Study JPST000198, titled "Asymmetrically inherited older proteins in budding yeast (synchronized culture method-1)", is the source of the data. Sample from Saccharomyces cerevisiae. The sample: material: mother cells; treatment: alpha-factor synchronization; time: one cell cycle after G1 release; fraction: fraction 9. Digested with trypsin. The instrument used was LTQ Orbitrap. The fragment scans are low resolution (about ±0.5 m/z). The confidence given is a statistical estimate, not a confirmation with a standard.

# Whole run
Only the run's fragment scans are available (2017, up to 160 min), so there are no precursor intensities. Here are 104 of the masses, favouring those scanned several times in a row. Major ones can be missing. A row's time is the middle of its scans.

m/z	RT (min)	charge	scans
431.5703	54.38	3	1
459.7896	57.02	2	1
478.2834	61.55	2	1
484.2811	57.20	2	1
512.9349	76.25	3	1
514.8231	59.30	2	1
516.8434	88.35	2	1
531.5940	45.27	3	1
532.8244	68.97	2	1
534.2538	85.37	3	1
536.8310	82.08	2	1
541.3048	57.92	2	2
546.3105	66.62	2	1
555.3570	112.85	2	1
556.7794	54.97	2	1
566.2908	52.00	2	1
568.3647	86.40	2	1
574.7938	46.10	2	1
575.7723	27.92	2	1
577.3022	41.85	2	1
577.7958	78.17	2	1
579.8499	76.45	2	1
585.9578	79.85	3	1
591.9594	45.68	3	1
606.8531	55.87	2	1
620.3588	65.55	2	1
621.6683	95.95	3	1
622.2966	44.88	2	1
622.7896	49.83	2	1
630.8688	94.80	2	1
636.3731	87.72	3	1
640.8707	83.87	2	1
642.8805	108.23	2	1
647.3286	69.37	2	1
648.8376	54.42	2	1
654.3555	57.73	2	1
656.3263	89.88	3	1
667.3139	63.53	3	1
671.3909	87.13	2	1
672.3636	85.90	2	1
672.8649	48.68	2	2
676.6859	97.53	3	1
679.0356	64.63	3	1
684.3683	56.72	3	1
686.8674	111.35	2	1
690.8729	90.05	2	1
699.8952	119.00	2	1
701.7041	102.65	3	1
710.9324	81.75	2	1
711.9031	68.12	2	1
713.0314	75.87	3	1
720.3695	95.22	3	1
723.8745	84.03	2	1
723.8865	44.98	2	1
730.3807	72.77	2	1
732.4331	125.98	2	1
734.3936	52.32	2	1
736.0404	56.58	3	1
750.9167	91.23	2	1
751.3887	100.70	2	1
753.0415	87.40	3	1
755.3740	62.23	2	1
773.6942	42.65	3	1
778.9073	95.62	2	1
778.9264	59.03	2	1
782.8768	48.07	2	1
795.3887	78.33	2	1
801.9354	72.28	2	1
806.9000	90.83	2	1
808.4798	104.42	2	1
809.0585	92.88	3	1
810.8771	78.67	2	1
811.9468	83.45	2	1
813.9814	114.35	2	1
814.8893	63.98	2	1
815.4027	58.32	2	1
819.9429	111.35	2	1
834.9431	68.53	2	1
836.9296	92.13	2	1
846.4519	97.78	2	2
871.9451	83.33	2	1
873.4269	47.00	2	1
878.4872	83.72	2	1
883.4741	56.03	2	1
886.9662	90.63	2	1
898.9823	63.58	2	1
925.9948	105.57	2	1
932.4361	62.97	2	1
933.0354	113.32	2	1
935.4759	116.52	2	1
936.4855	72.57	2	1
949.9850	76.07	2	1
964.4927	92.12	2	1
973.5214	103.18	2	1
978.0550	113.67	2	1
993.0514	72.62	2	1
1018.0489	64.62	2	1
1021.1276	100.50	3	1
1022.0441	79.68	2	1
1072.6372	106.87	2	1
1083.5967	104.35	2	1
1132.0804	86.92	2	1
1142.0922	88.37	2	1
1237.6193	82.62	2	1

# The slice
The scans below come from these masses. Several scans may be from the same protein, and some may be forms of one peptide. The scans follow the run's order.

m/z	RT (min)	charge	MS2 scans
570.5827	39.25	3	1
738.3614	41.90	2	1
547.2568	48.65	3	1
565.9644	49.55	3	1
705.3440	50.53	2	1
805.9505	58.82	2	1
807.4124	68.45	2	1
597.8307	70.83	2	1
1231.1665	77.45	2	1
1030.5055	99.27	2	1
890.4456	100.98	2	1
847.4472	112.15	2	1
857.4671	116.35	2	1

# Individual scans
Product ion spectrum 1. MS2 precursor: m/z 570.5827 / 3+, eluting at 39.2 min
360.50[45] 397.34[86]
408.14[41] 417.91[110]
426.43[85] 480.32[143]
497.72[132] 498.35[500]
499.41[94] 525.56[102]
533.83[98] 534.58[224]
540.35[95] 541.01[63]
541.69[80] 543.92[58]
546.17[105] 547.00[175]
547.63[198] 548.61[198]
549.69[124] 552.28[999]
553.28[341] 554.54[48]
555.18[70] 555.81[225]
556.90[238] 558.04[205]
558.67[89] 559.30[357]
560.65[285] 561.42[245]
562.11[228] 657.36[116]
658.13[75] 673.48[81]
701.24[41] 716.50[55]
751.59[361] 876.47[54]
Identified fragments: {"y3 +SYK": 397.34, "y6 +FGD": 716.50, "y7 +C(cam)": 876.47, "y9^2+ +QD": 560.65, "y11^2+ +PE": 673.48, "y12^2+ +R": 751.59, "b6^2+": 360.50, "b7^2+ +D": 417.91, "b8^2+ +C(cam)": 497.72, "b11^2+ +FGD": 657.36}
Possible sequences:
  AHRPEQDC(cam)FGDSYK | near certain
From: 3',5'-cyclic-nucleotide phosphodiesterase 2 (PDE2, P06776)

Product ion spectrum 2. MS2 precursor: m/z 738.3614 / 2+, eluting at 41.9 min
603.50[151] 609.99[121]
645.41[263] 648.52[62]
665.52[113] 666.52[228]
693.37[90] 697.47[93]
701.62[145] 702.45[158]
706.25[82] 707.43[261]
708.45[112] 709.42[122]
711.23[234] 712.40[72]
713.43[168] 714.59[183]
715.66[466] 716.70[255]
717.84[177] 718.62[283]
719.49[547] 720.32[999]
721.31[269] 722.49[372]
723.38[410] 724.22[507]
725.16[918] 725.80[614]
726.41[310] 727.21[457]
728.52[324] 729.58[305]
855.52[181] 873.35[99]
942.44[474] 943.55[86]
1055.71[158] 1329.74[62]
Identified fragments: {"y6": 603.50, "y7 +D": 718.62, "y8 +H": 855.52, "y9 +S": 942.44, "y10 +I": 1055.71, "y11^2+ +Y": 609.99, "y12^2+ +A": 645.41, "b8": 873.35, "b13": 1329.74, "b13^2+": 665.52, "y9 isotope": 943.55}
Possible sequences:
  GEAYISHDGGQTIK | near certain
From: Vacuolar protein sorting/targeting protein VPS10 (PEP1, P32319)

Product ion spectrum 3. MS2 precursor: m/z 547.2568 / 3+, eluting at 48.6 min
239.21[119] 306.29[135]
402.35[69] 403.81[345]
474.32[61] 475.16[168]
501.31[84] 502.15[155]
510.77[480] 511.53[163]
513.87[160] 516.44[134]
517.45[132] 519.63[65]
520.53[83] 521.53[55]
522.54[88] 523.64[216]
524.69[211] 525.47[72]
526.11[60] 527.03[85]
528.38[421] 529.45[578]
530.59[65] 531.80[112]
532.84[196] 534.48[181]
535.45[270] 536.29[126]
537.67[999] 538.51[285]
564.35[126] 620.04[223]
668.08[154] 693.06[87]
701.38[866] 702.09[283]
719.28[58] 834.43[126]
Identified fragments: {"y2 +MR": 306.29, "y4 +EE": 564.35, "y6^2+ +NK": 403.81, "y8^2+ +VD": 510.77, "y10^2+ +FA": 620.04, "y11^2+ +Y": 701.38, "y12^3+ +H": 513.87, "b2 +TH": 239.21, "b3 +Y": 402.35, "b6 +FAV": 719.28, "b7 +D": 834.43, "b8^2+ +N": 475.16, "b11^2+ +KEE": 668.08}
Possible sequences:
  THYFAVDNKEEMR | near certain
From: BEM1-interacting protein 2 (BOI2, P39969)

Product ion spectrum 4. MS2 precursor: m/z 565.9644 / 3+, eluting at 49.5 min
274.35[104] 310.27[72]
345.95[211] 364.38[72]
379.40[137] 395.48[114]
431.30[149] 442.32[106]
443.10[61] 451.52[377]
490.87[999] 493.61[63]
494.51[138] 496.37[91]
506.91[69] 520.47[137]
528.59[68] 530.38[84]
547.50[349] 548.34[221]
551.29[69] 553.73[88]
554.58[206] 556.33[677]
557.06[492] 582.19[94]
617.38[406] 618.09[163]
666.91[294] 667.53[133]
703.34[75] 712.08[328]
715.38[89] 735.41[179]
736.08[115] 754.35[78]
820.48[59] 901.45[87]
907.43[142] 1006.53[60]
Identified fragments: {"y2 +VR": 274.35, "y7": 820.48, "y8 +S": 907.43, "y9 +V": 1006.53, "b4": 520.47, "b6^2+ +VA": 345.95, "b7^2+ +V": 395.48, "b9^2+ +SD": 496.37, "b13^2+": 712.08, "y10-H2O^2+": 530.38}
Possible sequences:
  RLLHVAVSDSNDDVR | near certain
From: 26S proteasome regulatory subunit RPN2 (RPN2, P32565)

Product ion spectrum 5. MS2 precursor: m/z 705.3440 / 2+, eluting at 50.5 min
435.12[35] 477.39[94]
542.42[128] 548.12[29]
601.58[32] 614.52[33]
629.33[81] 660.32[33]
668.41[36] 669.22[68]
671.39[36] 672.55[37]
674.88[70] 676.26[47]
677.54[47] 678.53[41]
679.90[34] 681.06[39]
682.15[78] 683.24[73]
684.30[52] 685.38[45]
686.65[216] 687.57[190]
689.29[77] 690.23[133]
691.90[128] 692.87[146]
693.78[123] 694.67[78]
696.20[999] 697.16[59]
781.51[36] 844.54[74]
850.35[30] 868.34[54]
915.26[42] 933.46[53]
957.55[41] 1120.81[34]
Identified fragments: {"y4": 477.39, "y5 +H": 614.52, "y7 +ET": 844.54, "y8 +I": 957.55, "y9 +Y": 1120.81, "b7": 933.46, "b10^2+ +PLN": 629.33, "b3-H2O": 435.12, "precursor-H2O^2+": 696.20}
Possible sequences:
  EC(cam)YIETHPLNK(+6) | near certain
From: Vacuolar protein sorting/targeting protein VPS10 (PEP1, P32319)

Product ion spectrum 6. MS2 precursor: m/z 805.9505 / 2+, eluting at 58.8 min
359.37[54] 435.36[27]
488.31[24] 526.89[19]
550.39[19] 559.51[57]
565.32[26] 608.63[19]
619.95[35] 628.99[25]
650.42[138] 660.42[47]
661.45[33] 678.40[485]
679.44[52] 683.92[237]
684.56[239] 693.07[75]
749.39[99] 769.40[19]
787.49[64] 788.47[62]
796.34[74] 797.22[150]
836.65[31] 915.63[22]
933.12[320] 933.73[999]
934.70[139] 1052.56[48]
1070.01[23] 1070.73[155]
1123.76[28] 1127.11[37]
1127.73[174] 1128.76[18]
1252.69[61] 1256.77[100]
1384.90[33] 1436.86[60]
Identified fragments: {"y5": 565.32, "y7 +AL": 749.39, "y8 +S": 836.65, "y9 +P": 933.73, "y10 +H": 1070.73, "y11 +G": 1127.73, "y12 +E": 1256.77, "y12^2+": 628.99, "y13 +Q": 1384.90, "y13^2+": 693.07, "b11^2+": 559.51, "y10-H2O": 1052.56, "y12-H2O^2+": 619.95, "y13-H2O^2+": 683.92, "a6": 650.42, "y6 or b6": 678.40, "precursor-H2O^2+": 797.22, "y9 isotope": 934.70, "y11 isotope": 1128.76}
Possible sequences:
  IIQEGHPSALAEAIR(+6) | near certain
From: Protein SLA2 (SLA2, P33338)

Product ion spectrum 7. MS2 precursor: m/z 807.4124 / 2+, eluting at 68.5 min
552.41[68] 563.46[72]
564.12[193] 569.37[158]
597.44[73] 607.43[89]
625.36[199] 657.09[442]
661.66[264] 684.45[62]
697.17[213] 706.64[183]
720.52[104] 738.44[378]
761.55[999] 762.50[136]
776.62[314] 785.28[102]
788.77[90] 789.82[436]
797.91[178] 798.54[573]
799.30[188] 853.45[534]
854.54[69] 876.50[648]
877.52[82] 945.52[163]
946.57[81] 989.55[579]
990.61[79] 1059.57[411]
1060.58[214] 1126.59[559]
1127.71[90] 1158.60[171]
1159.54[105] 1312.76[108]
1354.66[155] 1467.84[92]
Identified fragments: {"y5": 563.46, "y7 +PT": 761.55, "y8 +D": 876.50, "y9 +I": 989.55, "y10 +H": 1126.59, "y10^2+": 564.12, "y11 +W": 1312.76, "y11^2+": 657.09, "y12^2+ +V": 706.64, "b5": 625.36, "b6 +I": 738.44, "b7 +D": 853.45, "b12": 1354.66, "b13 +L": 1467.84, "b5-H2O": 607.43, "b6-H2O": 720.52, "a5": 597.44, "precursor-H2O^2+": 798.54, "y7 isotope": 762.50, "b7 isotope": 854.54, "y8 isotope": 877.52, "y9 isotope": 990.61, "y10 isotope": 1127.71}
Possible sequences:
  TTVWHIDPTSSELK | near certain
From: Anthranilate phosphoribosyltransferase (TRP4, P07285)

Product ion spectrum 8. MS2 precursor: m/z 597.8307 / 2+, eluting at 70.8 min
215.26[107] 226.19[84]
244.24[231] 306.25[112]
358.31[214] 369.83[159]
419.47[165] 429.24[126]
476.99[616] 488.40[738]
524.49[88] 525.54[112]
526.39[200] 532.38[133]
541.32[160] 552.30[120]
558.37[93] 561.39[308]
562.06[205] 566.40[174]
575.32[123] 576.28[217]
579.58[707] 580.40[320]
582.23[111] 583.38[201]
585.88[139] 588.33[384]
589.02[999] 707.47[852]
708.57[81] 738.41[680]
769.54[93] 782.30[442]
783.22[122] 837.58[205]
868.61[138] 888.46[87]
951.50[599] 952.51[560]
Identified fragments: {"y2 +PK": 244.24, "y4 +PF": 488.40, "y6 +HL": 738.41, "y6^2+": 369.83, "y7 +V": 837.58, "y7^2+": 419.47, "y8^2+ +D": 476.99, "y9^2+ +E": 541.32, "b3 +LED": 358.31, "b6 +VHL": 707.47, "b8 +PF": 951.50, "b5-H2O": 576.28, "a2": 215.26, "a4": 429.24, "a5": 566.40, "precursor-H2O^2+": 589.02, "b6 isotope": 708.57}
Possible sequences:
  LEDVHLPFPK | near certain
From: Protein arginine N-methyltransferase 1 (HMT1, P38074)

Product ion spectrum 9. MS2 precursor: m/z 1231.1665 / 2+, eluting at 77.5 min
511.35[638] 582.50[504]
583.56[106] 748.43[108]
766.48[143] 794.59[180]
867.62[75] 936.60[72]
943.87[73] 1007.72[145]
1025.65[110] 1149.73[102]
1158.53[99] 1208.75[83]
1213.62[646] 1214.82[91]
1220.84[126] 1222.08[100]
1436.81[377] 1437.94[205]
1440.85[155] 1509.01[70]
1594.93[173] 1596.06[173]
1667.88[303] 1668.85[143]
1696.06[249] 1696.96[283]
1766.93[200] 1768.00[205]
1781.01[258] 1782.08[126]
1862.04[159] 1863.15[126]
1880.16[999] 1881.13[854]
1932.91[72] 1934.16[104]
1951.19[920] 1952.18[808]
Identified fragments: {"y5": 511.35, "y6 +A": 582.50, "y8 +LV": 794.59, "y11 +QNI": 1149.73, "y12 +A": 1220.84, "y14 +SE": 1436.81, "y16 +SA": 1594.93, "y17 +T": 1696.06, "y18 +A": 1766.93, "b7": 766.48, "b8 +T": 867.62, "b10 +SA": 1025.65, "b14": 1440.85, "b16 +NI": 1667.88, "b17 +L": 1781.01, "b18 +V": 1880.16, "b19 +A": 1951.19, "b23^2+": 1158.53, "y19-H2O^2+": 943.87, "b7-H2O": 748.43, "b9-H2O": 936.60, "b10-H2O": 1007.72, "b18-H2O": 1862.04, "b19-H2O": 1932.91, "b19-NH3": 1934.16, "y6 isotope": 583.56, "y14 isotope": 1437.94, "y16 isotope": 1596.06, "b16 isotope": 1668.85, "y17 isotope": 1696.96, "y18 isotope": 1768.00, "b17 isotope": 1782.08, "b18-H2O isotope": 1863.15, "b18 isotope": 1881.13, "b19 isotope": 1952.18}
Possible sequences:
  LTELTHATSASEAQNILVAPGPIK | near certain
From: Protein GVP36 (GVP36, P40531)

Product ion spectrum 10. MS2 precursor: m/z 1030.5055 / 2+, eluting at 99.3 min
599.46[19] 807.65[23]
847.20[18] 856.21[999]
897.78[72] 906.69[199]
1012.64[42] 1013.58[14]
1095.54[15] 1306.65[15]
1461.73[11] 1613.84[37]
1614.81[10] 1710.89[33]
Identified fragments: {"y5": 599.46, "y11": 1306.65, "y14 +PPI": 1613.84, "y14^2+": 807.65, "y15 +P": 1710.89, "y15^2+": 856.21, "y16^2+ +T": 906.69, "b13": 1461.73, "y16-H2O^2+": 897.78, "y14 isotope": 1614.81}
Possible sequences:
  TFTPPPITNFTMISYDSK | very likely
From: Kelch repeat-containing protein 1 (KEL1, P38853)

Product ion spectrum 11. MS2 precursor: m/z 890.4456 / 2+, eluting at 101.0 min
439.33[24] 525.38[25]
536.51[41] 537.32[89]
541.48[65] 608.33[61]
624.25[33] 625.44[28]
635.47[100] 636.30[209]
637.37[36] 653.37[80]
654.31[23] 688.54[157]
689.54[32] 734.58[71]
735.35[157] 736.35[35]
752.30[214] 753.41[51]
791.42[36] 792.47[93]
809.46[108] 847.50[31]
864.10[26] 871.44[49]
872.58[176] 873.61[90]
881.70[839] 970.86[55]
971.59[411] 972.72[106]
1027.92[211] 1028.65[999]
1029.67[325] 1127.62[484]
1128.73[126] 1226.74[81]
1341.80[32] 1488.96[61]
Identified fragments: {"y4": 541.48, "y5 +F": 688.54, "y8 +PSV": 971.59, "y9 +G": 1028.65, "y10 +V": 1127.62, "y11 +V": 1226.74, "y12 +D": 1341.80, "y13 +F": 1488.96, "b3 +QYF": 439.33, "b5 +DV": 653.37, "b6 +V": 752.30, "b7 +G": 809.46, "b4-NH3": 537.32, "b5-H2O": 635.47, "b5-NH3": 636.30, "b6-NH3": 735.35, "b7-H2O": 791.42, "b7-NH3": 792.47, "precursor-H2O^2+": 881.70, "b5-NH3 isotope": 637.37, "b5 isotope": 654.31, "y5 isotope": 689.54, "b6-NH3 isotope": 736.35, "b6 isotope": 753.41, "y8 isotope": 972.72, "y9 isotope": 1029.67, "y10 isotope": 1128.73}
Possible sequences:
  QYFDVVGPSVFSC(cam)LR(+6) | near certain
From: eIF-2-alpha kinase activator GCN1 (GCN1, P33892)

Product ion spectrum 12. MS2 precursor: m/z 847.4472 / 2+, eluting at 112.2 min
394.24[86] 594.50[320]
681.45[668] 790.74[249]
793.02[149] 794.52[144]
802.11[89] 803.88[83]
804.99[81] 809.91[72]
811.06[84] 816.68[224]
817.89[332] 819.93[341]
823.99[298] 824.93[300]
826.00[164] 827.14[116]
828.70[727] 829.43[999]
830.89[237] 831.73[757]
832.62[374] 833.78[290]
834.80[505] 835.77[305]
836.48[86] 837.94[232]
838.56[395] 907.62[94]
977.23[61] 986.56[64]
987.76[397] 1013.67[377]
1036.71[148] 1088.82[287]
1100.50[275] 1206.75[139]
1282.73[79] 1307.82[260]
Identified fragments: {"y3 +C(cam)SK": 394.24, "y5 +SL": 594.50, "y6 +S": 681.45, "y7 +L": 794.52, "y8 +L": 907.62, "y9 +E": 1036.71, "y11 +GL": 1206.75, "y12 +T": 1307.82, "b9": 1013.67, "b12-H2O": 1282.73, "precursor-H2O^2+": 838.56}
Possible sequences:
  C(cam)LITGLELLSSLC(cam)SK | near certain
From: YAP1-binding protein 1 (YBP1, P38315)

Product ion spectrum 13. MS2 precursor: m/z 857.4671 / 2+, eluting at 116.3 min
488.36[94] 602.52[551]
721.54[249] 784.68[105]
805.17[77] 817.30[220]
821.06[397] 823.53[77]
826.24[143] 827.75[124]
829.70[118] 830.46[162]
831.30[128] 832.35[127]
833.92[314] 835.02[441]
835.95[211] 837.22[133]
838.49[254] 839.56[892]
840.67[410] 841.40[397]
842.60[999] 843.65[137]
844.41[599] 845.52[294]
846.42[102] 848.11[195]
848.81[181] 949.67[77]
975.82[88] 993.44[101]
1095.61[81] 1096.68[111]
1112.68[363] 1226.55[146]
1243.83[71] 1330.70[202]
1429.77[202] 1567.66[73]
Identified fragments: {"y6": 721.54, "y8 +EV": 949.67, "y9 +F": 1096.68, "y10 +F": 1243.83, "y11 +S": 1330.70, "y12 +V": 1429.77, "b9": 993.44, "y10-NH3": 1226.55}
Possible sequences:
  NGIVSFFEVLNNNIK(+6) | very likely
From: Nucleolar pre-ribosomal-associated protein 1 (URB1, P34241)

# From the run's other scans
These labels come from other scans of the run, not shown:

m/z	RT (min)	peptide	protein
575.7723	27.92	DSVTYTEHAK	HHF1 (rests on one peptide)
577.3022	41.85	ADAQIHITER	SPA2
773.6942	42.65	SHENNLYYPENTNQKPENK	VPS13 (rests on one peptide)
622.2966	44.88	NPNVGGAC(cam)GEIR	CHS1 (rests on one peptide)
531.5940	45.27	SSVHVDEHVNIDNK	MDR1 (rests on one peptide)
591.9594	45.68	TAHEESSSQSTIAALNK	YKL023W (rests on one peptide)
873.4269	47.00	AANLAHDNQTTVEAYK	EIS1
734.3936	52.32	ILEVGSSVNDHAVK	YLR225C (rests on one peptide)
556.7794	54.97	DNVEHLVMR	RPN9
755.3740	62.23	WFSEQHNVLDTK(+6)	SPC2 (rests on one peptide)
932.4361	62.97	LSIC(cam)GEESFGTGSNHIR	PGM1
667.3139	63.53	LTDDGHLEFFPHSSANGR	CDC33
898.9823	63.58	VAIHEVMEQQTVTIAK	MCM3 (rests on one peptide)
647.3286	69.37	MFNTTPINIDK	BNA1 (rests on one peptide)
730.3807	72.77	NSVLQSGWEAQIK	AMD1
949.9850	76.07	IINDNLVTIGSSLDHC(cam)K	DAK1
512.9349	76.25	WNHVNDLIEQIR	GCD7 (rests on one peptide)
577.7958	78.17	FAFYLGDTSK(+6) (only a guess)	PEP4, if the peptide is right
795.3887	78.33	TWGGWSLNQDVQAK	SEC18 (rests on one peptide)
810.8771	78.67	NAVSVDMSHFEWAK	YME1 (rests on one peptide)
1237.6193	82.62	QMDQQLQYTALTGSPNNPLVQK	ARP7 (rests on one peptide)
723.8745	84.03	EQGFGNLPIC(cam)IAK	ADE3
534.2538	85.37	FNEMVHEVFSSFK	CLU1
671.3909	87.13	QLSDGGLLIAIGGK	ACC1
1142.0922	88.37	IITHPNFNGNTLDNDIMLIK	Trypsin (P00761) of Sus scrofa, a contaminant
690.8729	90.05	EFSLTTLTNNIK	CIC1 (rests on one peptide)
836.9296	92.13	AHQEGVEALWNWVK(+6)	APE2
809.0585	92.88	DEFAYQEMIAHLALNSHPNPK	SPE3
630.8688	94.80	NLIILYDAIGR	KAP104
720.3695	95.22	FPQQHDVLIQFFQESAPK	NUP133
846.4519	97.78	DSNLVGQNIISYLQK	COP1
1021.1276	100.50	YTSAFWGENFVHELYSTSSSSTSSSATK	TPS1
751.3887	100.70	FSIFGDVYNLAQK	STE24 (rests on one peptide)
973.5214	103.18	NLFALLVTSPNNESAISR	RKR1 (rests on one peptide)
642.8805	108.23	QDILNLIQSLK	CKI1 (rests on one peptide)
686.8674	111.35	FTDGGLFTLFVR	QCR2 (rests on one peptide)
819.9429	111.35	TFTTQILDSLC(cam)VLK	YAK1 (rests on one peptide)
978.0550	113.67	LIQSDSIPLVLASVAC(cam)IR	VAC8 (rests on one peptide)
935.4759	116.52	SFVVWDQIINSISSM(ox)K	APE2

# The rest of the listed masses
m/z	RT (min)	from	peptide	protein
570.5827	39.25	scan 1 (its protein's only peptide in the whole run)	AHRPEQDC(cam)FGDSYK	PDE2 (rests on one peptide)
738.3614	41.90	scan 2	GEAYISHDGGQTIK	PEP1
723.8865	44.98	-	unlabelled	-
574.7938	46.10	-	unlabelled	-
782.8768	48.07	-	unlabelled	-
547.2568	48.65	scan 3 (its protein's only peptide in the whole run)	THYFAVDNKEEMR	BOI2 (rests on one peptide)
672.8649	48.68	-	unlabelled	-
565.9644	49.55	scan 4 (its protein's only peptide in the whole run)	RLLHVAVSDSNDDVR	RPN2 (rests on one peptide)
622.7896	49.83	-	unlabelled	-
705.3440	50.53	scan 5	EC(cam)YIETHPLNK(+6)	PEP1
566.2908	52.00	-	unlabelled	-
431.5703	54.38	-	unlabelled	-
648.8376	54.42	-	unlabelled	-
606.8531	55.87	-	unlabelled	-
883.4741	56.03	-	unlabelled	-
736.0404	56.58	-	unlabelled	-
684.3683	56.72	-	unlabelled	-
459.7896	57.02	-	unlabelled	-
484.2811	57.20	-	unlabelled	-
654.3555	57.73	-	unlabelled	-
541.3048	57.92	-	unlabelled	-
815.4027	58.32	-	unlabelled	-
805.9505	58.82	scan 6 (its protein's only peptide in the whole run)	IIQEGHPSALAEAIR(+6)	SLA2 (rests on one peptide)
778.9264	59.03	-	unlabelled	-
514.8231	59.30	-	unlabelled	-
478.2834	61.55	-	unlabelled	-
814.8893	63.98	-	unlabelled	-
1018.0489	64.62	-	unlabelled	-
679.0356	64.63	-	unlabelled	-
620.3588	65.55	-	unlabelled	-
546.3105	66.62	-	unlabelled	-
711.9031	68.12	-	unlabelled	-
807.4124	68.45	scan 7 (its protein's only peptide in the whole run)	TTVWHIDPTSSELK	TRP4 (rests on one peptide)
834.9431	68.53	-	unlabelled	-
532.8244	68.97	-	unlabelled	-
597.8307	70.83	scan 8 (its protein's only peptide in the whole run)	LEDVHLPFPK	HMT1 (rests on one peptide)
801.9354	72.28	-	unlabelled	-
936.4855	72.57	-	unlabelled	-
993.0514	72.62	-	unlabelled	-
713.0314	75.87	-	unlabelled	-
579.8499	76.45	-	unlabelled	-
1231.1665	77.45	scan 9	LTELTHATSASEAQNILVAPGPIK	GVP36
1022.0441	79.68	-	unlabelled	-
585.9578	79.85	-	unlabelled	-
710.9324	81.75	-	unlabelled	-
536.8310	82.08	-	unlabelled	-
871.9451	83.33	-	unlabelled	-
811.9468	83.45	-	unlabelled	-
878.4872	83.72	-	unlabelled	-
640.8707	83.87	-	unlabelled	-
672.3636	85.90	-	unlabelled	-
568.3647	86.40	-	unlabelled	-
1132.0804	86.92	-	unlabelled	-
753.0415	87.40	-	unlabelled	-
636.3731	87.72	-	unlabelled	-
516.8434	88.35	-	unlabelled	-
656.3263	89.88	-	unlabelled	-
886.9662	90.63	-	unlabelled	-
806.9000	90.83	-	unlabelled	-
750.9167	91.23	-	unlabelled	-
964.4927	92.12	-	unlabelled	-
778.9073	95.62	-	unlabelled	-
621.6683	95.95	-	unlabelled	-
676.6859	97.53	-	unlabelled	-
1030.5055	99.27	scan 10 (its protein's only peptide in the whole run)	TFTPPPITNFTMISYDSK	KEL1 (rests on one peptide)
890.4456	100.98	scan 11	QYFDVVGPSVFSC(cam)LR(+6)	GCN1
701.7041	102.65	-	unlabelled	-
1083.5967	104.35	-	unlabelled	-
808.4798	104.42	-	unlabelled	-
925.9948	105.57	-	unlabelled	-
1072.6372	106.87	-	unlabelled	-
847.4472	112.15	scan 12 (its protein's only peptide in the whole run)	C(cam)LITGLELLSSLC(cam)SK	YBP1 (rests on one peptide)
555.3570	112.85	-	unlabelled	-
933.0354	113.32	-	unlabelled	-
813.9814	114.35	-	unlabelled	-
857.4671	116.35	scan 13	NGIVSFFEVLNNNIK(+6)	URB1
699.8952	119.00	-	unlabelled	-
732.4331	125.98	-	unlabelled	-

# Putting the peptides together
- Scans 2 and 5: 2 peptides of Vacuolar protein sorting/targeting protein VPS10 (PEP1, P32319). These scans cover residues 126-136 and 761-774 of its 1579 residues.